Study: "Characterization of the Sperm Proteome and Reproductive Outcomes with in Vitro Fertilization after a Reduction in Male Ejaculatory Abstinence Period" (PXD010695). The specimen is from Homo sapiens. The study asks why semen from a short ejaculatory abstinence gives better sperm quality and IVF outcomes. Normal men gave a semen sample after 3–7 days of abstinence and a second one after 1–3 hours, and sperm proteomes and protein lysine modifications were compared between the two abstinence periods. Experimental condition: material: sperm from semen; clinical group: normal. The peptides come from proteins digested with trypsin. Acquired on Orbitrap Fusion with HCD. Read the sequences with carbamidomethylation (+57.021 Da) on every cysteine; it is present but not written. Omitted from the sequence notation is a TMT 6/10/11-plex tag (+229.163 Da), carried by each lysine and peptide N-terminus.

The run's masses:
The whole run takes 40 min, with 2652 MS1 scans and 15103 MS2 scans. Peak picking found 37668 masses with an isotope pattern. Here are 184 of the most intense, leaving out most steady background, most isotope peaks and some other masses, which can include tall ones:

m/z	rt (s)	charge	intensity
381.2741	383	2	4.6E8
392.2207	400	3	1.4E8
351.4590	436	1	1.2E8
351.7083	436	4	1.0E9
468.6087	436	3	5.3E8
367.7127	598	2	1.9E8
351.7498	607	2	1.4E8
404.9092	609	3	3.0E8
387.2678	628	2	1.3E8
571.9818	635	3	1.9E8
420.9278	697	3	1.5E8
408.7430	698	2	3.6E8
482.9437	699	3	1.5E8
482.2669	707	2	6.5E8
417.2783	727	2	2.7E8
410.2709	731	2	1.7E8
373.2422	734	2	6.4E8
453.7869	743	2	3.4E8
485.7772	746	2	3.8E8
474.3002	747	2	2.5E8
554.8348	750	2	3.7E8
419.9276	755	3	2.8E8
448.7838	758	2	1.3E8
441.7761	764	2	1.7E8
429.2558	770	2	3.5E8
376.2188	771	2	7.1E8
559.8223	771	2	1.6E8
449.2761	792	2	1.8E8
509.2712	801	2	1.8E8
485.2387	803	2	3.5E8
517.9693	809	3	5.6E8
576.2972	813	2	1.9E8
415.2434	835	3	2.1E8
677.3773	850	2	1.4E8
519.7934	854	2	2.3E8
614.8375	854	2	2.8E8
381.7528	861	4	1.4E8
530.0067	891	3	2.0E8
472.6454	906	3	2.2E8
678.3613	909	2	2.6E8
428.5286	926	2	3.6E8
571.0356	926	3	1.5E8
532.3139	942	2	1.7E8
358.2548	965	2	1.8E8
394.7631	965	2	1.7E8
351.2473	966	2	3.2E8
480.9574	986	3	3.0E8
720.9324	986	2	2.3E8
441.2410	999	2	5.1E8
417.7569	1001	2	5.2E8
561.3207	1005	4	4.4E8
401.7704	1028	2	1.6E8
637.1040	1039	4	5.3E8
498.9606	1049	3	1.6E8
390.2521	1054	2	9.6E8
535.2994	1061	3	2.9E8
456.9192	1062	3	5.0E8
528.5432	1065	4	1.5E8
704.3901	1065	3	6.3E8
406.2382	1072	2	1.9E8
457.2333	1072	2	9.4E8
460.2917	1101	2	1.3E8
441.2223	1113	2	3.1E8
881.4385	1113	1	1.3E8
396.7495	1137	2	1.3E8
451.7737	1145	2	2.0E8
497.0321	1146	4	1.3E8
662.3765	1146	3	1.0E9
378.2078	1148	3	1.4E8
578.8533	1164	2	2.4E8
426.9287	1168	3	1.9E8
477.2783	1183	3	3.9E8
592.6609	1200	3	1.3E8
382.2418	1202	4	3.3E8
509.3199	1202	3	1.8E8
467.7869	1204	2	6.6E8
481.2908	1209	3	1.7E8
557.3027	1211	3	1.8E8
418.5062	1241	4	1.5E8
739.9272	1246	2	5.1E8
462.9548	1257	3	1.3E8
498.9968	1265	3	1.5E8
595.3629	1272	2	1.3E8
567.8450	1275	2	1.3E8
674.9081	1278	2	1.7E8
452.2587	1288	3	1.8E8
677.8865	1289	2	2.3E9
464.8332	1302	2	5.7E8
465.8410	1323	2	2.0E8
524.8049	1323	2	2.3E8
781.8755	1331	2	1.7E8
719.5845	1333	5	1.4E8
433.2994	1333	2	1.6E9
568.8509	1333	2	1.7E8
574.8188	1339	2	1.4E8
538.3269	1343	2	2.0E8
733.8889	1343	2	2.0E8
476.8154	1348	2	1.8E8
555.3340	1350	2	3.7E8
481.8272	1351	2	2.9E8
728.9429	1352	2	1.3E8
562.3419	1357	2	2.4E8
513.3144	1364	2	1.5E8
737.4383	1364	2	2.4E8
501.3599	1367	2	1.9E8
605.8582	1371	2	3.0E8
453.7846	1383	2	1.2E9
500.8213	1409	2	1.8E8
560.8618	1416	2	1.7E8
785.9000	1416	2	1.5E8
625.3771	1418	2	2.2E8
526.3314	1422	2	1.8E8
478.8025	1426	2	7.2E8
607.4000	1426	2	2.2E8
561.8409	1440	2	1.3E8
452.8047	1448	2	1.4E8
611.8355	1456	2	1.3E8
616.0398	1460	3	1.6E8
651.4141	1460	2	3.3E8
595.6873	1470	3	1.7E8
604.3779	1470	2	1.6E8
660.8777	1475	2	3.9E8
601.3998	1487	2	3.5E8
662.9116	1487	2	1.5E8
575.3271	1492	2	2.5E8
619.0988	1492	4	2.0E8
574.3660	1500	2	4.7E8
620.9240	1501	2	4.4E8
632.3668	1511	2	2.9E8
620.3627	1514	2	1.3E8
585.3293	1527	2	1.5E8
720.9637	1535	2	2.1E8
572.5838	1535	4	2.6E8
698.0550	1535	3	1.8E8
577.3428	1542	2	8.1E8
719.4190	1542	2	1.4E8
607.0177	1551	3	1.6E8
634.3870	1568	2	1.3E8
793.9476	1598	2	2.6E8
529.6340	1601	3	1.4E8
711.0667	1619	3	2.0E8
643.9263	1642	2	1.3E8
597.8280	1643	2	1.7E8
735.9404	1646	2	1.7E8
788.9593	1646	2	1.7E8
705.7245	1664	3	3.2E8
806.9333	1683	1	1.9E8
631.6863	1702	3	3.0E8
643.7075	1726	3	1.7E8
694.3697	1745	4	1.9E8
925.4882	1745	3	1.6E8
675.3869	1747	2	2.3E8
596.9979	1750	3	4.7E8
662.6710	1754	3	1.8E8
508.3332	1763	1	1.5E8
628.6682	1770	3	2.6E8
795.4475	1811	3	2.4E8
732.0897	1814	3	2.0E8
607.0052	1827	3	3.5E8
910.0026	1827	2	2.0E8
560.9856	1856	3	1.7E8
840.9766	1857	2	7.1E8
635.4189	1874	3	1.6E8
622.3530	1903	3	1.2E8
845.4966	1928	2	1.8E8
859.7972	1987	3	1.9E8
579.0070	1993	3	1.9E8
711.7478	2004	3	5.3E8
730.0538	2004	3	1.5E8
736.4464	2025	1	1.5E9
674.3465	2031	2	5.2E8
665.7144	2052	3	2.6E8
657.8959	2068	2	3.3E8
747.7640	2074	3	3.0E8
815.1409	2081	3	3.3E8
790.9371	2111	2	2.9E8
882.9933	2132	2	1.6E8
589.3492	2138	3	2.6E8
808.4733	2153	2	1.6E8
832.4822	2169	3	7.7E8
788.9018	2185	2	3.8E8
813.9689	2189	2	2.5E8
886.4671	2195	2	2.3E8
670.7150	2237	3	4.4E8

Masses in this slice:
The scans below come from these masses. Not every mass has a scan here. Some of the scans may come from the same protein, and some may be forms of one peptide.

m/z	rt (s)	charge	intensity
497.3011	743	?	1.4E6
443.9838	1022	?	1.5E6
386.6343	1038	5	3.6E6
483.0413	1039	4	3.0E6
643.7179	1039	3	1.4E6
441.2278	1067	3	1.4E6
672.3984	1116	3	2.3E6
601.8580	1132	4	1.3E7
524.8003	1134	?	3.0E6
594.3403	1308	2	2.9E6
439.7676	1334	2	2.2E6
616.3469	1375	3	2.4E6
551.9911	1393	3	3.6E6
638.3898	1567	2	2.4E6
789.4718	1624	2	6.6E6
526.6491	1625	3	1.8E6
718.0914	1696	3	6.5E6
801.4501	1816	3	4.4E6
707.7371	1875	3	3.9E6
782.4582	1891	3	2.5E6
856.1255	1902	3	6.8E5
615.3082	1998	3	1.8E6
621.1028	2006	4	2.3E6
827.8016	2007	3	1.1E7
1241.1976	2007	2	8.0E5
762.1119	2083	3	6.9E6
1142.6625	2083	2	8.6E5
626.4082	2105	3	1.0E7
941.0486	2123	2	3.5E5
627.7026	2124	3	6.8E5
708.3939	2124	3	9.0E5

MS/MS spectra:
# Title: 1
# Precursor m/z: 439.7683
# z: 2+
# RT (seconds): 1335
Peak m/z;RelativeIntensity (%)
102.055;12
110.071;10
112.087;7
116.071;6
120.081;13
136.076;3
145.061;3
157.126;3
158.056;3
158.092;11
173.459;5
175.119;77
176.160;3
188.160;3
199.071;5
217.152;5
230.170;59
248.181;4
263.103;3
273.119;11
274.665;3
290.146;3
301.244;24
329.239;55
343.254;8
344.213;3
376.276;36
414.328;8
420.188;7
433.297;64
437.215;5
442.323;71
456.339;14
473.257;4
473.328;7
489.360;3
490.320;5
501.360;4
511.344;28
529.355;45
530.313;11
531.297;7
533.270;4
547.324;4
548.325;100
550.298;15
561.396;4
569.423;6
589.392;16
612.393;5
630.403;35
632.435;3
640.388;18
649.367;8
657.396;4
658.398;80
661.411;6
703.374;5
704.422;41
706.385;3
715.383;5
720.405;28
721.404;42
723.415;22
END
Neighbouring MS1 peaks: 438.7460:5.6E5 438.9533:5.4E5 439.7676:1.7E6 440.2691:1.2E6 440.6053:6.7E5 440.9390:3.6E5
Annotation: none
Rank 1: not identified

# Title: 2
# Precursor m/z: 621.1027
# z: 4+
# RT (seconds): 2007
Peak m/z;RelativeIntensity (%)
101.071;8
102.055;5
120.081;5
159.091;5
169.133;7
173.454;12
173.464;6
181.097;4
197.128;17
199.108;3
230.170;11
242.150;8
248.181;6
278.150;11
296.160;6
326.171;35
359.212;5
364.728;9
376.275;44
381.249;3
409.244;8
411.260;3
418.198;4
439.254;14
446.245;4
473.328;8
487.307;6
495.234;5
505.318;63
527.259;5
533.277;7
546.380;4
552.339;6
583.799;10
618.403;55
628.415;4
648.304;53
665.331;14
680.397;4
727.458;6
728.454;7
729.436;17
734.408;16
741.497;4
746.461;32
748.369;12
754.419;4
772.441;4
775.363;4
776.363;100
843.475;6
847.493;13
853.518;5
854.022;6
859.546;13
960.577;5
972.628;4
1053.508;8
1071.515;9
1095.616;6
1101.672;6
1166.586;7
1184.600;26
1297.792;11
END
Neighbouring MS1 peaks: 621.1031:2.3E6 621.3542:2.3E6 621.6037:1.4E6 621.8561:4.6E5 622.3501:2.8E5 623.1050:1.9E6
Annotation: 376.275 -> y1 +K, 505.318 -> y2 +E, 618.403 -> y3 +L, 746.461 -> y4 +Q, 859.546 -> y5 +L, 972.628 -> y6 +I, 1101.672 -> y7 +E, 1297.792 -> y9 +PV, 853.518 -> y13 2+, 359.212 -> b1 +E, 446.245 -> b2 +S, 533.277 -> b3 +S, 648.304 -> b4 +D, 776.363 -> b5 +Q, 1071.515 -> b8 +PPT, 1184.600 -> b9 +I, 487.307 -> y2-H2O, 728.454 -> y4-H2O, 729.436 -> y4-NH3, 364.728 -> y4-H2O 2+, 1053.508 -> b8-H2O, 1166.586 -> b9-H2O, 748.369 -> a5, 169.133 -> int PV-CO, 181.097 -> int PT-H2O, 197.128 -> int PV, 199.108 -> int PT, 242.150 -> int LQ, 278.150 -> int PPT-H2O, 296.160 -> int PPT, 326.171 -> int PVE, 409.244 -> int PPTI, 411.260 -> int TIPV, 439.254 -> int IPVE, 552.339 -> int PVEIL, 680.397 -> int PVEILQ, 101.071 -> imm(Q), 102.055 -> imm(E), 230.170 -> cleaved tag, 854.022 -> y13 2+ M+1
Rank 1: ESSDQPPTIPVEILQLEK
Chance of being right: 99%
Alternatives: n/a

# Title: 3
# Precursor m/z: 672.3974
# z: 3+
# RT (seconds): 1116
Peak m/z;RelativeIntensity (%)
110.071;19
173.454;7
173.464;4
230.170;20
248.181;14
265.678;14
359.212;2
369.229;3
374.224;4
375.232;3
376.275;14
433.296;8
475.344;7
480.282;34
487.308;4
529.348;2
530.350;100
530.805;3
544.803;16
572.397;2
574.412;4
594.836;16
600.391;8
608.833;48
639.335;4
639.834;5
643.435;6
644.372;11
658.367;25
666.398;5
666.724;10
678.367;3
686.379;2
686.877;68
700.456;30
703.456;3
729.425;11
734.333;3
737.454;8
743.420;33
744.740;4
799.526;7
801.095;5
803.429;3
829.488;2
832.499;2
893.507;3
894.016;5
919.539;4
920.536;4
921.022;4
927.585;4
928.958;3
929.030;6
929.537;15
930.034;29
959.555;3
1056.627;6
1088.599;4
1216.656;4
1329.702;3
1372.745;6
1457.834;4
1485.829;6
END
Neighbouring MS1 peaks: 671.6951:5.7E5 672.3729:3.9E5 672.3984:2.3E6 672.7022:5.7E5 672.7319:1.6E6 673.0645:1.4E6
Annotation: 376.275 -> y1 +K, 433.296 -> y2 +G, 530.350 -> y3 +P, 265.678 -> y3 2+, 643.435 -> y4 +L, 700.456 -> y5 +G, 799.526 -> y6 +V, 927.585 -> y7 +Q, 1056.627 -> y8 +E, 359.212 -> b1 +E, 959.555 -> b4 +KQD, 480.282 -> b4 2+, 1088.599 -> b5 +E, 544.803 -> b5 2+, 1216.656 -> b6 +Q, 608.833 -> b6 2+, 658.367 -> b7 2+ +V, 1372.745 -> b8 +G, 686.877 -> b8 2+, 1485.829 -> b9 +L, 743.420 -> b9 2+, 678.367 -> b8-NH3 2+, 1457.834 -> a9, 666.398 -> precursor-H2O 3+, 666.724 -> precursor-NH3 3+, 230.170 -> cleaved tag
Rank 1: EKQDEQVGLPGK
Chance of being right: 99%
Alternatives: n/a

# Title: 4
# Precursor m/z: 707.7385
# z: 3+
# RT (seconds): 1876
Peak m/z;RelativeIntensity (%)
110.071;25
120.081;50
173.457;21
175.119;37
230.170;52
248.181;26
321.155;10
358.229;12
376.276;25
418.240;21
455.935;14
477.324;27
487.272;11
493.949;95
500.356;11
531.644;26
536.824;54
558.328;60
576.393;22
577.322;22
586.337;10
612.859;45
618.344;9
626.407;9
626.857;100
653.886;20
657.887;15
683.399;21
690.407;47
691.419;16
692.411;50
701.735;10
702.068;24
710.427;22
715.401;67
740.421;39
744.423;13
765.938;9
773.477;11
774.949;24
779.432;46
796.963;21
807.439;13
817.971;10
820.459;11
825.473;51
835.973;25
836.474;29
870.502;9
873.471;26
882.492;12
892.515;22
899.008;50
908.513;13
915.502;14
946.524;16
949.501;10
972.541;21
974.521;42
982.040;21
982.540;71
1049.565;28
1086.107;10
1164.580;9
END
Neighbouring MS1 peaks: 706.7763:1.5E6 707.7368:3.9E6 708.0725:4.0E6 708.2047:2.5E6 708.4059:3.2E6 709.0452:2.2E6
Annotation: 175.119 -> y1 +R, 692.411 -> y5, 807.439 -> y6 +D, 1049.565 -> y8 +IE, 817.971 -> y11 2+ +LKD, 882.492 -> y12 2+ +E, 358.229 -> b1 +Q, 487.272 -> b2 +E, 536.824 -> b5 2+ +LKD, 657.887 -> b7 2+ +IE, 715.401 -> b8 2+ +D, 779.432 -> b9 2+ +Q, 835.973 -> b10 2+ +I, 892.515 -> b11 2+ +L, 321.155 -> y2-NH3, 701.735 -> precursor-H2O 3+, 702.068 -> precursor-NH3 3+, 230.170 -> cleaved tag, 836.474 -> b10 2+ M+1
Rank 1: QELKDIEDQILYR
Chance of being right: 99%
Alternatives: n/a
Probably mixed in: M(+15.99)SLIFANQTEEDILVR (3+, m/z 708.71): 500.356 -> y4, 577.322 -> b3, 690.407 -> b4, 744.423 -> y6, 873.471 -> y7, 908.513 -> b6, 974.521 -> y8

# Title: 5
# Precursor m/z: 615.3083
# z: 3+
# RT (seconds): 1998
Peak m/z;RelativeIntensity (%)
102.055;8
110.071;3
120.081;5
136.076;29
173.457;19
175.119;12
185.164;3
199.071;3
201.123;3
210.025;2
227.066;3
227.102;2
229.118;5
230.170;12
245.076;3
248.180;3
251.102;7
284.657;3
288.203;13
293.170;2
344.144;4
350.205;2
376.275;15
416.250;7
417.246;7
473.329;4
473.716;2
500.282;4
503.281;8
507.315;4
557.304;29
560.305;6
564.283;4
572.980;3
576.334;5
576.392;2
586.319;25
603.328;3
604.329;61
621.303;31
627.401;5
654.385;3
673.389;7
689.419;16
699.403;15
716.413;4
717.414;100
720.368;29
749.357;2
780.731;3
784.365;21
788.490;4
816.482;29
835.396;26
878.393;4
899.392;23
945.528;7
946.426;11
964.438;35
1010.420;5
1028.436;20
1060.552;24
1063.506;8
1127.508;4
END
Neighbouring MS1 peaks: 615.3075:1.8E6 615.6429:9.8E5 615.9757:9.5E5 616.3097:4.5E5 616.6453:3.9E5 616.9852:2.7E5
Annotation: 175.119 -> y1 +R, 288.203 -> y2 +L, 417.246 -> y3 +E, 564.283 -> y4 +M(+15.99), 621.303 -> y5 +G, 784.365 -> y6 +Y, 899.392 -> y7 +D, 1028.436 -> y8 +E, 1127.508 -> y9 +V, 416.250 -> b1 +W, 503.281 -> b2 +S, 604.329 -> b3 +T, 717.414 -> b4 +L, 816.482 -> b5 +V, 945.528 -> b6 +E, 1060.552 -> b7 +D, 500.282 -> y4-CH4SO, 557.304 -> y5-CH4SO, 720.368 -> y6-CH4SO, 835.396 -> y7-CH4SO, 964.438 -> y8-CH4SO, 1010.420 -> y8-H2O, 1063.506 -> y9-CH4SO, 586.319 -> b3-H2O, 699.403 -> b4-H2O, 576.334 -> a3, 689.419 -> a4, 788.490 -> a5, 201.123 -> int VE-CO, 227.066 -> int ED-H2O, 229.118 -> int VE, 245.076 -> int ED, 344.144 -> int VED, 102.055 -> imm(E), 136.076 -> imm(Y), 230.170 -> cleaved tag
Rank 1: WSTLVEDYGM(+15.99)ELR
Chance of being right: 99%
Alternatives: n/a

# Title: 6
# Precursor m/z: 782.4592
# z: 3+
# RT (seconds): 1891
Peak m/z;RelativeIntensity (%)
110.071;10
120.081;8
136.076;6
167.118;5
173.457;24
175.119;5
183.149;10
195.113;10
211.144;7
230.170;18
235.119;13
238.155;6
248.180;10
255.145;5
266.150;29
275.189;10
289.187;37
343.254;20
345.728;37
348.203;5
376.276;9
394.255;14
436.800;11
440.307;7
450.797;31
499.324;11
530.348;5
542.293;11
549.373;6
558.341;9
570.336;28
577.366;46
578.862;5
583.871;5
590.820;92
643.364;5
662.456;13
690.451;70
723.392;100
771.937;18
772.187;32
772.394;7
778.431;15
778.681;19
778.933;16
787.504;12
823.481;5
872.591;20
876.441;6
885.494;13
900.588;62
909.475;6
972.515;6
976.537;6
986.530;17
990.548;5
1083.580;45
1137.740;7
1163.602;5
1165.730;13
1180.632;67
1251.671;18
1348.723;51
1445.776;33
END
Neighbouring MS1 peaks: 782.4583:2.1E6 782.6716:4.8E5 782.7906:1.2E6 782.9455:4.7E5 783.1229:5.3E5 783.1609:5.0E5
Annotation: 175.119 -> y1 +R, 570.336 -> y5, 772.394 -> y7 +SD, 986.530 -> y9 +TL, 1083.580 -> y10 +P, 542.293 -> y10 2+, 1180.632 -> y11 +P, 590.820 -> y11 2+, 1251.671 -> y12 +A, 1348.723 -> y13 +P, 1445.776 -> y14 +P, 723.392 -> y14 2+, 343.254 -> b1 +L, 440.307 -> b2 +P, 577.366 -> b3 +H, 289.187 -> b3 2+, 690.451 -> b4 +L, 345.728 -> b4 2+, 787.504 -> b5 +P, 394.255 -> b5 2+, 900.588 -> b6 +L, 450.797 -> b6 2+, 499.324 -> b7 2+ +P, 1165.730 -> b9 +PA, 255.145 -> y2-NH3, 1163.602 -> y11-NH3, 549.373 -> a3, 662.456 -> a4, 872.591 -> a6, 1137.740 -> a9, 167.118 -> int PP-CO, 183.149 -> int LP-CO, 195.113 -> int PP, 211.144 -> int LP, 235.119 -> int PH, 266.150 -> int PPA, 348.203 -> int PHL, 558.341 -> int PHLPL, 110.071 -> imm(H), 230.170 -> cleaved tag
Rank 1: LPHLPLPPAPPTLSDLGQPR
Chance of being right: 99%
Alternatives: n/a

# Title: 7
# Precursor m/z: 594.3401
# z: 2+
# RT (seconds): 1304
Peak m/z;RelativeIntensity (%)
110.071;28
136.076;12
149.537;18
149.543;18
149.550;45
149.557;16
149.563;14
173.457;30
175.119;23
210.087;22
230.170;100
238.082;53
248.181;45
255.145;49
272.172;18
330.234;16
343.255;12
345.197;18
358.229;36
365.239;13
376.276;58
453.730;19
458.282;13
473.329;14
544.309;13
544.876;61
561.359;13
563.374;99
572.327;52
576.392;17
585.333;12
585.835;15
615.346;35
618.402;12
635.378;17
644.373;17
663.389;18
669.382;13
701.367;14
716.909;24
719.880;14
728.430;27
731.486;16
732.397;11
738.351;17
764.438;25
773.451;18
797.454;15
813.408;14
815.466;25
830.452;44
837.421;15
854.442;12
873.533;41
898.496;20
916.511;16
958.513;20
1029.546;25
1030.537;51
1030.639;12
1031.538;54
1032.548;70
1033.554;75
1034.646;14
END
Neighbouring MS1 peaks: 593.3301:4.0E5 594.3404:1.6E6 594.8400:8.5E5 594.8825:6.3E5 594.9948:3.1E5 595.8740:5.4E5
Annotation: 175.119 -> y1 +R, 272.172 -> y2 +P, 644.373 -> y6, 830.452 -> y7 +W, 358.229 -> b1 +Q, 544.309 -> b2 +W, 615.346 -> b3 +A, 728.430 -> b4 +L, 815.466 -> b5 +S, 916.511 -> b6 +T, 255.145 -> y2-NH3, 797.454 -> b5-H2O, 898.496 -> b6-H2O, 330.234 -> a1, 585.333 -> precursor-H2O 2+, 230.170 -> cleaved tag, 585.835 -> precursor-H2O 2+ M+1
Rank 1: QWALSTPR
Chance of being right: 99%
Alternatives: n/a

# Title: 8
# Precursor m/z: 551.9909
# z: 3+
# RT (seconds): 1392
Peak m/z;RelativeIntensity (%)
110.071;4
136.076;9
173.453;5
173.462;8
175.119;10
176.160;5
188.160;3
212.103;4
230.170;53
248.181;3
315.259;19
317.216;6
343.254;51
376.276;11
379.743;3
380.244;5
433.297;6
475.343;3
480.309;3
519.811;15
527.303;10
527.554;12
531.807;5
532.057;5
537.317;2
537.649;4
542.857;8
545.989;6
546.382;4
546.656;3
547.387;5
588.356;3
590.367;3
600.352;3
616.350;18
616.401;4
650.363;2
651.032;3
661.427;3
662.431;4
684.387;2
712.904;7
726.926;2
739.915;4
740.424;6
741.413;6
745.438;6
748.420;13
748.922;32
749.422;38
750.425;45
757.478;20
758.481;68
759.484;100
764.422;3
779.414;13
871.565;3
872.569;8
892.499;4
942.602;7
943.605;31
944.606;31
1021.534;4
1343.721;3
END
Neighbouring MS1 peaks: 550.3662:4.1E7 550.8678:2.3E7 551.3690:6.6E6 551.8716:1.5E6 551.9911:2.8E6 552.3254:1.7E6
Annotation: 175.119 -> y1 +R, 317.216 -> y3 2+ +TK, 519.811 -> y6 2+ +YLE, 684.387 -> y9 2+ +LSE, 616.350 -> b4, 779.414 -> b5 +Y, 892.499 -> b6 +L, 1021.534 -> b7 +E, 740.424 -> b9 2+ +TK, 616.401 -> y3-NH3, 745.438 -> y4-NH3, 588.356 -> a4, 545.989 -> precursor-H2O 3+, 136.076 -> imm(Y), 230.170 -> cleaved tag
Rank 1: GLSEYLETKR
Chance of being right: 90%
Alternatives: n/a

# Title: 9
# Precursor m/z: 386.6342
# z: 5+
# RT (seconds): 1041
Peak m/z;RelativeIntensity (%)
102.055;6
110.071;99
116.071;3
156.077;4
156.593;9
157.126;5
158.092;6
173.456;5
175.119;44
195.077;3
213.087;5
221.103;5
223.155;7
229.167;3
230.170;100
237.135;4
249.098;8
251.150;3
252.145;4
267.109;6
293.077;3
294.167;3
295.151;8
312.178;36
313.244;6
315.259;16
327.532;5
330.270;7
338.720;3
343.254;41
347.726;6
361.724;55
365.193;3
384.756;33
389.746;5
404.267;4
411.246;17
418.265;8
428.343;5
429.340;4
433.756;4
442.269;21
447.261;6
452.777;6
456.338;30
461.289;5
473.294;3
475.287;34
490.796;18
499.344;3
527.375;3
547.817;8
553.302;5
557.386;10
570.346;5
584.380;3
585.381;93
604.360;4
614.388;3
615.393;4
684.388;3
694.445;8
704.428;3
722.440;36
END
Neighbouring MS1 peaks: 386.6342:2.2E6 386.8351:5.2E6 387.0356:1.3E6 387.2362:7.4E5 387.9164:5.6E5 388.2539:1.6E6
Annotation: 175.119 -> y1 +R, 312.178 -> y2 +H, 156.593 -> y2 2+, 411.246 -> y3 +V, 384.756 -> y4 2+ +K, 442.269 -> y5 2+ +D, 490.796 -> y6 2+ +P, 327.532 -> y6 3+, 547.817 -> y7 2+ +N, 604.360 -> y8 2+ +I, 343.254 -> b1 +L, 456.338 -> b2 +I, 585.381 -> b3 +E, 722.440 -> b4 +H, 361.724 -> b4 2+, 418.265 -> b5 2+ +I, 475.287 -> b6 2+ +N, 158.092 -> y1-NH3, 294.167 -> y2-H2O, 295.151 -> y2-NH3, 433.756 -> y5-NH3 2+, 704.428 -> b4-H2O, 315.259 -> a1, 428.343 -> a2, 557.386 -> a3, 694.445 -> a4, 213.087 -> int PD, 223.155 -> int HI-CO, 237.135 -> int VH, 249.098 -> int EH-H2O, 251.150 -> int HI, 267.109 -> int EH, 365.193 -> int HIN, 473.294 -> int DK, 570.346 -> int PDK, 684.388 -> int NPDK, 102.055 -> imm(E), 110.071 -> imm(H), 230.170 -> cleaved tag
Rank 1: LIEHINPDKVHR
Chance of being right: 99%
Alternatives: n/a

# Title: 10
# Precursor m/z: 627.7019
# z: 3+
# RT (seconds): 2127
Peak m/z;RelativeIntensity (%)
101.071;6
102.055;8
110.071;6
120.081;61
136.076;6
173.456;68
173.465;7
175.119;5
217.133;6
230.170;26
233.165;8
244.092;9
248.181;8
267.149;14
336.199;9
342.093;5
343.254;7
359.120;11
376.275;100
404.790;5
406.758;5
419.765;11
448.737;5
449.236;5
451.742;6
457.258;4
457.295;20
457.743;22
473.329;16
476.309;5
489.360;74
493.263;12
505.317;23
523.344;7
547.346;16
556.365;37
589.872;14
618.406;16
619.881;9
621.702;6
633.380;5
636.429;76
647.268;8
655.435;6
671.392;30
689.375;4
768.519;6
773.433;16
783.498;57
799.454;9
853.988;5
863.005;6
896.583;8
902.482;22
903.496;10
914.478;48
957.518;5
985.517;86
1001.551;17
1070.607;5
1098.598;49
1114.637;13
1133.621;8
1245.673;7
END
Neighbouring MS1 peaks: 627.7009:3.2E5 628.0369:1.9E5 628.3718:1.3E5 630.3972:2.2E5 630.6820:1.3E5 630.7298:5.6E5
Annotation: 376.275 -> y1 +K, 489.360 -> y2 +L, 636.429 -> y3 +F, 783.498 -> y4 +F, 896.583 -> y5 +L, 343.254 -> b1 +L, 457.295 -> b2 +N, 556.365 -> b3 +V, 671.392 -> b4 +D, 799.454 -> b5 +Q, 914.478 -> b6 +D, 985.517 -> b7 +A, 1098.598 -> b8 +L, 1245.673 -> b9 +F, 957.518 -> a7, 1070.607 -> a8, 621.702 -> precursor-H2O 3+, 244.092 -> int DQ, 359.120 -> int DQD, 101.071 -> imm(Q), 120.081 -> imm(F), 230.170 -> cleaved tag
Rank 1: LNVDQDALFFLK
Chance of being right: 99%
Alternatives: n/a

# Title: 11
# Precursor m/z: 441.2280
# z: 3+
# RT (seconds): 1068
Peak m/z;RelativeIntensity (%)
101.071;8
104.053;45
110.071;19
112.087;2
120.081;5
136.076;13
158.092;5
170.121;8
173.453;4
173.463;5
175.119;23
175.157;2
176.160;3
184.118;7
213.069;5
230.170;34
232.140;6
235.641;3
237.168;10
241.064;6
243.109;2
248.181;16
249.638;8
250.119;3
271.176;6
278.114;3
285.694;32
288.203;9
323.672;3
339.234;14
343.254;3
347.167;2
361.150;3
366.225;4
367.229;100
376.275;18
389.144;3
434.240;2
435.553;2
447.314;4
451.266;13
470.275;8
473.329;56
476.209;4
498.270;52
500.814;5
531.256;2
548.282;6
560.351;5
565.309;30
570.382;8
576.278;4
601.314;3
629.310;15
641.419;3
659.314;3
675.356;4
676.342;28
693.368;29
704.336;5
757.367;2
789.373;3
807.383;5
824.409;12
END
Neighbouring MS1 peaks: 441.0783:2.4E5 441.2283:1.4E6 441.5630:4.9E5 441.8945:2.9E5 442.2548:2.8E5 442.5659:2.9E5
Annotation: 175.119 -> y1 +R, 288.203 -> y2 +L, 451.266 -> y3 +Y, 565.309 -> y4 +N, 693.368 -> y5 +Q, 824.409 -> y6 +M, 367.229 -> b1 +H, 184.118 -> b1 2+, 498.270 -> b2 +M, 249.638 -> b2 2+, 629.310 -> b3 +M, 757.367 -> b4 +Q, 158.092 -> y1-NH3, 271.176 -> y2-NH3, 434.240 -> y3-NH3, 548.282 -> y4-NH3, 676.342 -> y5-NH3, 807.383 -> y6-NH3, 339.234 -> a1, 470.275 -> a2, 601.314 -> a3, 435.553 -> precursor-NH3 3+, 243.109 -> int QN, 250.119 -> int NY-CO, 278.114 -> int NY, 101.071 -> imm(Q), 104.053 -> imm(M), 110.071 -> imm(H), 112.087 -> imm(R-NH3), 136.076 -> imm(Y), 230.170 -> cleaved tag
Rank 1: HMMQNYLR
Chance of being right: 99%
Alternatives: n/a

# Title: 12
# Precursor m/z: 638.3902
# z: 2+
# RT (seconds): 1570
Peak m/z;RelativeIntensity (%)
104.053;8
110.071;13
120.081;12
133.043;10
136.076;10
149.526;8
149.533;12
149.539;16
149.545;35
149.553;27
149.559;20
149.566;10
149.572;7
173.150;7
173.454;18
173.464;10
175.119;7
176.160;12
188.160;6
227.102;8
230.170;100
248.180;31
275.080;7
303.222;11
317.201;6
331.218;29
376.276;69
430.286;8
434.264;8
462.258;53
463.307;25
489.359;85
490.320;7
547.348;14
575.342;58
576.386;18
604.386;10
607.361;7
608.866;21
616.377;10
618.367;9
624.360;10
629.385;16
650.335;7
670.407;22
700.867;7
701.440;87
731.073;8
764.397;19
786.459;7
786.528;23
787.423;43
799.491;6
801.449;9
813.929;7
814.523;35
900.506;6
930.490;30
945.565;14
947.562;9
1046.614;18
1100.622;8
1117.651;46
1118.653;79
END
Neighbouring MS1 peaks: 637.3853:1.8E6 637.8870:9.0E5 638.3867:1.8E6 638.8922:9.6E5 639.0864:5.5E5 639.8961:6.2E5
Annotation: 376.276 -> y1 +K, 489.359 -> y2 +L, 604.386 -> y3 +D, 701.440 -> y4 +P, 814.523 -> y5 +L, 945.565 -> y6 +M, 331.218 -> b1 +T, 462.258 -> b2 +M, 575.342 -> b3 +L, 787.423 -> b5 +PD, 900.506 -> b6 +L, 303.222 -> a1, 434.264 -> a2, 547.348 -> a3, 629.385 -> precursor-H2O 2+, 104.053 -> imm(M), 230.170 -> cleaved tag
Rank 1: TMLPDLK
Chance of being right: 99%
Alternatives: n/a

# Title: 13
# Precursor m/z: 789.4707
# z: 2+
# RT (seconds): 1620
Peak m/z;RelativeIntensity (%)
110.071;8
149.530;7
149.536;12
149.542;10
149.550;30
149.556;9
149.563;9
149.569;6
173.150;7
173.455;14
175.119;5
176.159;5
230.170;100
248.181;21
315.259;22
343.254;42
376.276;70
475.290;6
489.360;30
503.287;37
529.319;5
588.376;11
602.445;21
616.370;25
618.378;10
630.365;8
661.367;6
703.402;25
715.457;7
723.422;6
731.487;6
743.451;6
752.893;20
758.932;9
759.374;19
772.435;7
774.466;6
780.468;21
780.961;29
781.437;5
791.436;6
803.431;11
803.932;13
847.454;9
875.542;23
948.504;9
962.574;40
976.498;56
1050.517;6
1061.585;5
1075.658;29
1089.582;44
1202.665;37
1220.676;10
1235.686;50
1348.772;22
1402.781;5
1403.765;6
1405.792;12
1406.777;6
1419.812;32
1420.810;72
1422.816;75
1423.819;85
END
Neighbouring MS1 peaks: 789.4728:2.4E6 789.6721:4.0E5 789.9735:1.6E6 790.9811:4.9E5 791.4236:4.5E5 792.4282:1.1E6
Annotation: 376.276 -> y1 +K, 489.360 -> y2 +I, 602.445 -> y3 +I, 731.487 -> y4 +E, 875.542 -> y6 +SG, 962.574 -> y7 +S, 1075.658 -> y8 +L, 1235.686 -> y9 +C, 343.254 -> b1 +L, 503.287 -> b2 +C, 616.370 -> b3 +L, 703.402 -> b4 +S, 847.454 -> b6 +SG, 976.498 -> b7 +E, 1089.582 -> b8 +I, 1202.665 -> b9 +I, 315.259 -> a1, 475.290 -> a2, 588.376 -> a3, 948.504 -> a7, 1061.585 -> a8, 780.468 -> precursor-H2O 2+, 780.961 -> precursor-NH3 2+, 230.170 -> cleaved tag
Rank 1: LCLSSGEIIK
Chance of being right: 99%
Alternatives: n/a

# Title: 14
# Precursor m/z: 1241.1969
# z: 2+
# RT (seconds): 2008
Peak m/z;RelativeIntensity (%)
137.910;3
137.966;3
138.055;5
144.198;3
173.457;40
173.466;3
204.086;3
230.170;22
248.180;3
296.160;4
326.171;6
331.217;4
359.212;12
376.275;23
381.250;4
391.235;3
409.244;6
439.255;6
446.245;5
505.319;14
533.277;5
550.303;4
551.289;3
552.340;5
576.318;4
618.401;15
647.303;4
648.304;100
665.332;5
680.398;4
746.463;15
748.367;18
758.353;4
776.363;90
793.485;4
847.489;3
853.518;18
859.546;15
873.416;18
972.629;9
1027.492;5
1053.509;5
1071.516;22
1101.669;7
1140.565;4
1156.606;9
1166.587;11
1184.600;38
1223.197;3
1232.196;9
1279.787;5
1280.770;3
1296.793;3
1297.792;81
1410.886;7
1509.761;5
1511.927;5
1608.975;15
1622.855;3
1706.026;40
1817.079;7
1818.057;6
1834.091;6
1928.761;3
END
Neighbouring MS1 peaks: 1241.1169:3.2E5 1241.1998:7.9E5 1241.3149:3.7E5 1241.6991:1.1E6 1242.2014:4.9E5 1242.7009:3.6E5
Same neutral mass as scan 2, in a different charge state and at about the same time. The peaks in common include scan 2's y2, y3, y4, y5, y6, y7, y9 and y13 2+.
Annotation: 376.275 -> y1 +K, 505.319 -> y2 +E, 618.401 -> y3 +L, 746.463 -> y4 +Q, 859.546 -> y5 +L, 972.629 -> y6 +I, 1101.669 -> y7 +E, 1297.792 -> y9 +PV, 1410.886 -> y10 +I, 1511.927 -> y11 +T, 1608.975 -> y12 +P, 1706.026 -> y13 +P, 853.518 -> y13 2+, 1834.091 -> y14 +Q, 359.212 -> b1 +E, 446.245 -> b2 +S, 533.277 -> b3 +S, 648.304 -> b4 +D, 776.363 -> b5 +Q, 873.416 -> b6 +P, 1071.516 -> b8 +PT, 1184.600 -> b9 +I, 1509.761 -> b12 +PVE, 1622.855 -> b13 +I, 1279.787 -> y9-H2O, 1280.770 -> y9-NH3, 758.353 -> b5-H2O, 1053.509 -> b8-H2O, 1166.587 -> b9-H2O, 331.217 -> a1, 748.367 -> a5, 1156.606 -> a9, 1232.196 -> precursor-H2O 2+, 296.160 -> int PPT, 326.171 -> int PVE, 409.244 -> int PPTI, 439.255 -> int IPVE, 552.340 -> int PVEIL, 680.398 -> int PVEILQ, 230.170 -> cleaved tag
Rank 1: ESSDQPPTIPVEILQLEK
Chance of being right: 99%
Alternatives: n/a

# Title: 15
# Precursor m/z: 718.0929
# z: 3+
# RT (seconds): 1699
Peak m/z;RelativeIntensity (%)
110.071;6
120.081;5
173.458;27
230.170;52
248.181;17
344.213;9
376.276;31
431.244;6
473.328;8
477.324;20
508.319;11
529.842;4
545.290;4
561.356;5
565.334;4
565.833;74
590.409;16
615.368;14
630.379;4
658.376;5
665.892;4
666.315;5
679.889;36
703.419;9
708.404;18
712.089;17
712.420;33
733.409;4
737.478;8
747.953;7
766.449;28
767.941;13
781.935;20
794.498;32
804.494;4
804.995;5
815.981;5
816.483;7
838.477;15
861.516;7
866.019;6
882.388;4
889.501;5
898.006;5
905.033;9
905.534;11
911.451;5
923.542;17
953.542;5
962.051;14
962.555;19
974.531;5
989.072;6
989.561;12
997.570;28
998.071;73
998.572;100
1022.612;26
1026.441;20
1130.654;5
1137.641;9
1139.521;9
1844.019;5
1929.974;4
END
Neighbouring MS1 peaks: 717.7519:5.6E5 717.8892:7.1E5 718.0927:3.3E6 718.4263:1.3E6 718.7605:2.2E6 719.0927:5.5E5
Annotation: 376.276 -> y1 +K, 477.324 -> y2 +T, 590.409 -> y3 +L, 737.478 -> y4 +F, 794.498 -> y5 +G, 923.542 -> y6 +E, 1022.612 -> y7 +V, 1137.641 -> y8 +D, 747.953 -> y9 2+ +K, 804.494 -> y10 2+ +L, 861.516 -> y11 2+ +N, 905.033 -> y12 2+ +S, 344.213 -> b1 +N, 431.244 -> b2 +S, 545.290 -> b3 +N, 658.376 -> b4 +L, 508.319 -> b5 2+ +K, 1130.654 -> b6 +D, 565.833 -> b6 2+, 615.368 -> b7 2+ +V, 679.889 -> b8 2+ +E, 708.404 -> b9 2+ +G, 781.935 -> b10 2+ +F, 838.477 -> b11 2+ +L, 905.534 -> y6-H2O, 630.379 -> a4, 712.089 -> precursor-H2O 3+, 712.420 -> precursor-NH3 3+, 120.081 -> imm(F), 230.170 -> cleaved tag, 804.995 -> y10 2+ M+1
Rank 1: NSNLKDVEGFLTK
Chance of being right: 99%
Alternatives: n/a

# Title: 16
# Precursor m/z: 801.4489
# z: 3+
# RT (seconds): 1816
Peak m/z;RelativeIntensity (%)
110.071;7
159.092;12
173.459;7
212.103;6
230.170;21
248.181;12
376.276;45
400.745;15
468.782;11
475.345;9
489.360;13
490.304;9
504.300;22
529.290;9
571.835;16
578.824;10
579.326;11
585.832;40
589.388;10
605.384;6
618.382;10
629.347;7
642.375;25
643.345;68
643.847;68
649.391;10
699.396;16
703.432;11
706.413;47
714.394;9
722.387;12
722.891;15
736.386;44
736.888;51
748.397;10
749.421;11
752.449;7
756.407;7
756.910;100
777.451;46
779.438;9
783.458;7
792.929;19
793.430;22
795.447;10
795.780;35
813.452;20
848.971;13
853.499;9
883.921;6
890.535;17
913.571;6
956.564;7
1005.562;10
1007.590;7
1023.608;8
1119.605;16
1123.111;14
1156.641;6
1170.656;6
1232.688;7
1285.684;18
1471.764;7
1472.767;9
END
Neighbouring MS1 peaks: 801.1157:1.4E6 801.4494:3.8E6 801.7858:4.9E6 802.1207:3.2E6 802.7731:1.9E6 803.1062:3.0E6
Annotation: none
Rank 1: no reliable match

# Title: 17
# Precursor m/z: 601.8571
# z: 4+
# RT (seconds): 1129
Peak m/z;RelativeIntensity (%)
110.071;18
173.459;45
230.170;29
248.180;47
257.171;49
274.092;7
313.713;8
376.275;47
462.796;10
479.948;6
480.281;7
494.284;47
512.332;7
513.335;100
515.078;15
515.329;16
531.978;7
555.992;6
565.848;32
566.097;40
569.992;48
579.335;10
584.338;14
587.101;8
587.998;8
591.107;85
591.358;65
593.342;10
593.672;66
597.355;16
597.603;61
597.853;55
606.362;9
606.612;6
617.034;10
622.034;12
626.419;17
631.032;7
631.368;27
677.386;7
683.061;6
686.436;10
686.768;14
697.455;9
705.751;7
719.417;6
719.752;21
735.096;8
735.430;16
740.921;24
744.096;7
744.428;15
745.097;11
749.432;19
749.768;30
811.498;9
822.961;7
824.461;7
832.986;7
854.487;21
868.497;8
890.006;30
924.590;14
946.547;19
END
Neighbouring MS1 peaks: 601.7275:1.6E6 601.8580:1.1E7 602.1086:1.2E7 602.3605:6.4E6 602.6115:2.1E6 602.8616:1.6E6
Annotation: 376.275 -> y1 +K, 513.335 -> y2 +H, 257.171 -> y2 2+, 626.419 -> y3 +L, 313.713 -> y3 2+, 480.281 -> b6 2+, 832.986 -> b10 2+, 890.006 -> b11 2+ +N, 593.672 -> b11 3+, 946.547 -> b12 2+ +L, 631.368 -> b12 3+, 824.461 -> b10-NH3 2+, 597.355 -> precursor-H2O 4+, 597.603 -> precursor-NH3 4+, 110.071 -> imm(H), 230.170 -> cleaved tag, 597.853 -> precursor-NH3 4+ M+1
Rank 1: MEIIRSNFKSNLHK
Chance of being right: 45%
Alternatives: something unlisted (55%)

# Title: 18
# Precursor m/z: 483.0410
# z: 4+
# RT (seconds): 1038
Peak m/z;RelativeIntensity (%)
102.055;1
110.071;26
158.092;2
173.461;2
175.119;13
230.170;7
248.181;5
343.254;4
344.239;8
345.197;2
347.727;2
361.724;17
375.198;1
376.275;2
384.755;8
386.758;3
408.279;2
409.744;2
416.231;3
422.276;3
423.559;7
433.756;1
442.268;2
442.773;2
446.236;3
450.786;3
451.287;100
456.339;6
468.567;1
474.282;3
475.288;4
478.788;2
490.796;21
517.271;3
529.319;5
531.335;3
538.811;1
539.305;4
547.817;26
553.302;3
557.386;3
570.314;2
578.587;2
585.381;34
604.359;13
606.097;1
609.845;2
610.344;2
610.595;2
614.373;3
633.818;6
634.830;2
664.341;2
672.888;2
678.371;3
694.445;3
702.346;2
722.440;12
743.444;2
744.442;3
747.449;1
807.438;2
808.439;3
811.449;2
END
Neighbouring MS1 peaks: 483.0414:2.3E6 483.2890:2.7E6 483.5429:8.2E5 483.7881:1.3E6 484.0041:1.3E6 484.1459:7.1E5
Same neutral mass as scan 9, in a different charge state and at about the same time. Shared peaks include that scan's b4 2+, b6 2+, y1, y4 2+, y5 2+, y6 2+, y7 2+ and y8 2+.
Annotation: 175.119 -> y1 +R, 384.755 -> y4 2+ +KVH, 442.268 -> y5 2+ +D, 490.796 -> y6 2+ +P, 547.817 -> y7 2+ +N, 604.359 -> y8 2+ +I, 672.888 -> y9 2+ +H, 343.254 -> b1 +L, 456.339 -> b2 +I, 585.381 -> b3 +E, 722.440 -> b4 +H, 361.724 -> b4 2+, 475.288 -> b6 2+ +IN, 158.092 -> y1-NH3, 433.756 -> y5-NH3 2+, 538.811 -> y7-H2O 2+, 539.305 -> y7-NH3 2+, 557.386 -> a3, 694.445 -> a4, 478.788 -> precursor-NH3 4+, 102.055 -> imm(E), 110.071 -> imm(H), 230.170 -> cleaved tag, 442.773 -> y5 2+ M+1
Rank 1: LIEHINPDKVHR
Chance of being right: 99%
Alternatives: n/a

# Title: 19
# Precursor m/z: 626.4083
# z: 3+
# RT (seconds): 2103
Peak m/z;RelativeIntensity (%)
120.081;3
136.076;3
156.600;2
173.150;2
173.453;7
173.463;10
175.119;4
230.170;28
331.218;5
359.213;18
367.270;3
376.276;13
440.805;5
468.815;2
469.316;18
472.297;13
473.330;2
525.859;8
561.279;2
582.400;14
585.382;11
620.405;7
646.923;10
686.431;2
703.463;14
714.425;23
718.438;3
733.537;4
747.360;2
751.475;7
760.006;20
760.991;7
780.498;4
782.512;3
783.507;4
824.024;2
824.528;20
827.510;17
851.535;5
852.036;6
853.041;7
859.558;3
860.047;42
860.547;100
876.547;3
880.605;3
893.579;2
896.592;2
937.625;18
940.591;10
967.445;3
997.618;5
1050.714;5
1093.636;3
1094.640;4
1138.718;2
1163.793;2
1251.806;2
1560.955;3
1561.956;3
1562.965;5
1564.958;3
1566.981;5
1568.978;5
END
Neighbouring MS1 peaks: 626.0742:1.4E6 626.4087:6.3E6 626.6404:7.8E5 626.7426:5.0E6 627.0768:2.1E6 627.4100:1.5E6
Annotation: 376.276 -> y1 +K, 733.537 -> y2 +K, 367.270 -> y2 2+, 880.605 -> y3 +F, 440.805 -> y3 2+, 937.625 -> y4 +G, 469.316 -> y4 2+, 1050.714 -> y5 +L, 525.859 -> y5 2+, 1163.793 -> y6 +L, 582.400 -> y6 2+, 646.923 -> y7 2+ +E, 703.463 -> y8 2+ +L, 760.006 -> y9 2+ +L, 359.213 -> b1 +E, 472.297 -> b2 +L, 585.382 -> b3 +L, 714.425 -> b4 +E, 827.510 -> b5 +L, 940.591 -> b6 +L, 997.618 -> b7 +G, 751.475 -> b9 2+ +FK, 331.218 -> a1, 686.431 -> a4, 620.405 -> precursor-H2O 3+, 120.081 -> imm(F), 230.170 -> cleaved tag
Rank 1: ELLELLGFKK
Chance of being right: 99%
Alternatives: n/a

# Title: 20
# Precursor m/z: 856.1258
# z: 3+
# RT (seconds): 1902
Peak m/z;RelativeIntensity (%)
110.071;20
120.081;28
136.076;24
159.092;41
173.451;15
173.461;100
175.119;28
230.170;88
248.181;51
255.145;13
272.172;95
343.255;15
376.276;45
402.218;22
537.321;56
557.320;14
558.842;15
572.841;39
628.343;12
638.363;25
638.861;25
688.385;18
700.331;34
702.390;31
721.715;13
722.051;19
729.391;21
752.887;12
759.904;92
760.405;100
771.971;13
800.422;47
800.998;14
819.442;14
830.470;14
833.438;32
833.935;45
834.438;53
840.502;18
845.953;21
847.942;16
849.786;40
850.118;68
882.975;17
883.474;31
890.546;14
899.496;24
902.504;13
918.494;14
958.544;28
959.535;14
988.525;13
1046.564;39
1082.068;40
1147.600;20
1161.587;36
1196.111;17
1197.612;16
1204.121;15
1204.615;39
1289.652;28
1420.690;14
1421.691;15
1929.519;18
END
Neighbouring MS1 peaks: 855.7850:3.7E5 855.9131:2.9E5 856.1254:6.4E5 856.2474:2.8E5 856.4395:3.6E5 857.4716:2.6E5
Annotation: 175.119 -> y1 +R, 272.172 -> y2 +P, 628.343 -> y5 +NLE, 729.391 -> y6 +T, 800.422 -> y7 +A, 899.496 -> y8 +V, 1046.564 -> y9 +F, 1161.587 -> y10 +D, 1289.652 -> y11 +Q, 1420.690 -> y12 +M, 1082.068 -> y17 2+, 721.715 -> y17 3+, 402.218 -> b2 +GD, 537.321 -> b6 2+, 572.841 -> b7 2+ +A, 638.363 -> b8 2+ +M, 702.390 -> b9 2+ +Q, 759.904 -> b10 2+ +D, 833.438 -> b11 2+ +F, 882.975 -> b12 2+ +V, 918.494 -> b13 2+ +A, 255.145 -> y2-NH3, 849.786 -> precursor-NH3 3+, 120.081 -> imm(F), 230.170 -> cleaved tag, 638.861 -> b8 2+ M+1, 722.051 -> y17 3+ M+1, 760.405 -> b10 2+ M+1, 833.935 -> b11 2+ M+1, 834.438 -> b11 2+ M+2, 850.118 -> precursor-NH3 3+ M+1, 883.474 -> b12 2+ M+1, 1421.691 -> y12 M+1
Rank 1: GDKVTNAMQDFVATNLEPR as its M+2 isotope
Chance of being right: 99%
Alternatives: n/a

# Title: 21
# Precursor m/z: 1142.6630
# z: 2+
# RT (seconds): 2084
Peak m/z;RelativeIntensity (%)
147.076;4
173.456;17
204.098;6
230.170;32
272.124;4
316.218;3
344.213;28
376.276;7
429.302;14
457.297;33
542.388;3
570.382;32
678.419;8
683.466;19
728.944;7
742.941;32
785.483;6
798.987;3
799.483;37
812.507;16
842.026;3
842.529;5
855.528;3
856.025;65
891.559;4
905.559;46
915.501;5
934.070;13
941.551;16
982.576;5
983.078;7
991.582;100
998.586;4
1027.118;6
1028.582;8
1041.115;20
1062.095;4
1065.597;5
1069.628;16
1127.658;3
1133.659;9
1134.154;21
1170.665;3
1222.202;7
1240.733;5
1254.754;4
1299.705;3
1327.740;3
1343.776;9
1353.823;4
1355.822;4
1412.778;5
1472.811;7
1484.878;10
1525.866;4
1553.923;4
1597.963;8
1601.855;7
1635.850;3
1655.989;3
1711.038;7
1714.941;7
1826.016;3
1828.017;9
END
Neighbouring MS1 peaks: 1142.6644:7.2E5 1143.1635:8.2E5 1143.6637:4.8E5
Annotation: 147.076 -> y1 +Q, 204.098 -> y2 +G, 1343.776 -> y11, 1472.811 -> y12 +E, 1601.855 -> y13 +E, 1714.941 -> y14 +L, 1828.017 -> y15 +I, 344.213 -> b1 +N, 457.297 -> b2 +I, 570.382 -> b3 +I, 683.466 -> b4 +L, 812.507 -> b5 +E, 941.551 -> b6 +E, 1355.822 -> b8 +GK, 678.419 -> b8 2+, 1484.878 -> b9 +E, 742.941 -> b9 2+, 1597.963 -> b10 +I, 799.483 -> b10 2+, 1711.038 -> b11 +L, 856.025 -> b11 2+, 905.559 -> b12 2+ +V, 934.070 -> b13 2+ +G, 991.582 -> b14 2+ +D, 1041.115 -> b15 2+ +V, 1069.628 -> b16 2+ +G, 982.576 -> b14-H2O 2+, 983.078 -> b14-NH3 2+, 316.218 -> a1, 429.302 -> a2, 542.388 -> a3, 1133.659 -> precursor-H2O 2+, 1134.154 -> precursor-NH3 2+, 272.124 -> int VGD, 230.170 -> cleaved tag
Rank 1: NIILEEGKEILVGDVGQ
Chance of being right: 99%
Alternatives: n/a

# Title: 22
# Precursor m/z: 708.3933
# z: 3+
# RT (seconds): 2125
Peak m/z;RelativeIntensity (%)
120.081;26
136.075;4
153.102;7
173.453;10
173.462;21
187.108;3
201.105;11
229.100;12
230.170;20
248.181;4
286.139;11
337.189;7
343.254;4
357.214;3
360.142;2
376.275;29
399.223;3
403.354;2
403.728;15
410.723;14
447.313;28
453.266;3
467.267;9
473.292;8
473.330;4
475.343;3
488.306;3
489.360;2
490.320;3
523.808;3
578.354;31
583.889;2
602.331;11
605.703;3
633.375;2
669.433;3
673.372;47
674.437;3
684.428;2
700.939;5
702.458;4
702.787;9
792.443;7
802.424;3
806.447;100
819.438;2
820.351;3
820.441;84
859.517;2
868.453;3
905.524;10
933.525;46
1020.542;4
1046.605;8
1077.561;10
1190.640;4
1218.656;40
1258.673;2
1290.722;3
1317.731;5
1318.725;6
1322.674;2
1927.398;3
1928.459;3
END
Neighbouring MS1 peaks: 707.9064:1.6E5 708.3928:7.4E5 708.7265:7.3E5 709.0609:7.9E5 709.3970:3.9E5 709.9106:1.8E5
Annotation: 376.275 -> y1 +K, 447.313 -> y2 +A, 578.354 -> y3 +M, 806.447 -> y5 +PM, 403.728 -> y5 2+, 905.524 -> y6 +V, 453.266 -> y6 2+, 1020.542 -> y7 +D, 1077.561 -> y8 +G, 1190.640 -> y9 +L, 473.292 -> b3 +SGV, 602.331 -> b4 +E, 673.372 -> b5 +A, 820.441 -> b6 +F, 933.525 -> b7 +I, 1046.605 -> b8 +L, 1218.656 -> b10 +GD, 1317.731 -> b11 +V, 802.424 -> b6-H2O, 792.443 -> a6, 201.105 -> int PM-CO, 229.100 -> int PM, 286.139 -> int GVE, 360.142 -> int PMM, 399.223 -> int ILGD, 120.081 -> imm(F), 230.170 -> cleaved tag, 1318.725 -> b11 M+1
Rank 1: SGVEAFILGDVPMMAK
Chance of being right: 99%
Alternatives: n/a

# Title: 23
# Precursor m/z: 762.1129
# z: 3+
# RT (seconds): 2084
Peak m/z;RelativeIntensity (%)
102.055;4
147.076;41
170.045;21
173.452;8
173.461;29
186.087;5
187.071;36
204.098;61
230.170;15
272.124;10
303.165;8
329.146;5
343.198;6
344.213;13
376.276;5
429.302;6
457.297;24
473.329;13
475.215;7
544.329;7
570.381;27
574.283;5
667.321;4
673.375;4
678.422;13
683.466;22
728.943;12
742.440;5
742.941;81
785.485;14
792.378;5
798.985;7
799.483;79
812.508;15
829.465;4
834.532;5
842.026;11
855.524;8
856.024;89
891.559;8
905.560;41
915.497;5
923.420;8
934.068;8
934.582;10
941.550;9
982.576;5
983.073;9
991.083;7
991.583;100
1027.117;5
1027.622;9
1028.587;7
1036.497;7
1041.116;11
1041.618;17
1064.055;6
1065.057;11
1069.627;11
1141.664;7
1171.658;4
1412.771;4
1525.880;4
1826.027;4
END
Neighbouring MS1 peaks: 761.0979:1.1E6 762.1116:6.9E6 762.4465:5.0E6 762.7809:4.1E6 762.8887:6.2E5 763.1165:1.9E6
The same neutral mass as scan 21, at another charge and at about the same time. The peaks in common include scan 21's b11 2+, b12 2+, b13 2+, b14 2+, b15 2+, b16 2+, y1 and y2.
Annotation: 147.076 -> y1 +Q, 204.098 -> y2 +G, 303.165 -> y3 +V, 475.215 -> y5 +GD, 574.283 -> y6 +V, 344.213 -> b1 +N, 457.297 -> b2 +I, 570.381 -> b3 +I, 683.466 -> b4 +L, 812.508 -> b5 +E, 941.550 -> b6 +E, 678.422 -> b8 2+ +GK, 742.941 -> b9 2+ +E, 799.483 -> b10 2+ +I, 856.024 -> b11 2+ +L, 905.560 -> b12 2+ +V, 934.068 -> b13 2+ +G, 991.583 -> b14 2+ +D, 1041.116 -> b15 2+ +V, 1069.627 -> b16 2+ +G, 186.087 -> y2-H2O, 187.071 -> y2-NH3, 982.576 -> b14-H2O 2+, 983.073 -> b14-NH3 2+, 429.302 -> a2, 272.124 -> int VGD, 329.146 -> int GDVG, 544.329 -> int EGK, 673.375 -> int EEGK, 102.055 -> imm(E), 230.170 -> cleaved tag, 1041.618 -> b15 2+ M+1
Rank 1: NIILEEGKEILVGDVGQ
Chance of being right: 99%
Alternatives: n/a

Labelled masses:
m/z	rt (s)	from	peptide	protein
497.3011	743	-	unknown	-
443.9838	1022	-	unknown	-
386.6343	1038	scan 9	LIEHINPDKVHR	DNAH1
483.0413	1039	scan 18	LIEHINPDKVHR	DNAH1
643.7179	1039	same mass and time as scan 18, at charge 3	LIEHINPDKVHR	DNAH1
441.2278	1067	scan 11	HMMQNYLR	SNX33
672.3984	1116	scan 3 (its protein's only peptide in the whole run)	EKQDEQVGLPGK	TOP2A (rests on one peptide)
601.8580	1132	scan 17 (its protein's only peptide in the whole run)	MEIIRSNFKSNLHK (only a guess)	PARN, if the peptide is right (rests on one peptide)
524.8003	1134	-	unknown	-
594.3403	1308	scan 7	QWALSTPR	DNAH1
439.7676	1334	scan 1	unknown	-
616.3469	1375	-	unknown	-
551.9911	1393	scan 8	GLSEYLETKR	DNAH1
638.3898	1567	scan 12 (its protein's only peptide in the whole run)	TMLPDLK	DIAPH2 (rests on one peptide)
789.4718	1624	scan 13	LCLSSGEIIK	DNAH1
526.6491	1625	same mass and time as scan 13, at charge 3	LCLSSGEIIK	DNAH1
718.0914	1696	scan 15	NSNLKDVEGFLTK	DNAH1
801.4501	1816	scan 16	unknown	-
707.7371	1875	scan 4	QELKDIEDQILYR	DNAH1
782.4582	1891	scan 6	LPHLPLPPAPPTLSDLGQPR	DNAH1
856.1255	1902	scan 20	GDKVTNAMQDFVATNLEPR as its M+2 isotope	DNAH1
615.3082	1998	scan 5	WSTLVEDYGM(+15.99)ELR	PSMD12
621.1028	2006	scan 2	ESSDQPPTIPVEILQLEK	GSTCD
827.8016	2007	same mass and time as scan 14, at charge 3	ESSDQPPTIPVEILQLEK	GSTCD
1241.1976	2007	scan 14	ESSDQPPTIPVEILQLEK	GSTCD
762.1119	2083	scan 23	NIILEEGKEILVGDVGQ	CFL1
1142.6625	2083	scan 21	NIILEEGKEILVGDVGQ	CFL1
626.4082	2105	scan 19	ELLELLGFKK	GSTCD
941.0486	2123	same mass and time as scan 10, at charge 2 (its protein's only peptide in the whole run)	LNVDQDALFFLK	ATG2A (rests on one peptide)
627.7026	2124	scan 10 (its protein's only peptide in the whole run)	LNVDQDALFFLK	ATG2A (rests on one peptide)
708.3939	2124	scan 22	SGVEAFILGDVPMMAK	SNX33

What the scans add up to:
- Scans 2, 14 and 19: 2 peptides of Glutathione S-transferase C-terminal domain-containing protein (GSTCD, Q8NEC7). These scans cover residues 125-134 and 164-181 of its 633 residues.
- Scans 4, 6, 7, 8, 9, 13, 15, 18 and 20: 8 peptides of Dynein axonemal heavy chain 1 (DNAH1, Q9P2D7). These scans cover residues 59-78, 416-423, 1313-1322, 1832-1844, 1969-1978, 3385-3397, 3633-3651 and 3745-3756 of its 4265 residues.
- Scans 11 and 22: 2 peptides of Sorting nexin-33 (SNX33, Q8WV41). These scans cover residues 192-207 and 544-551 of its 574 residues.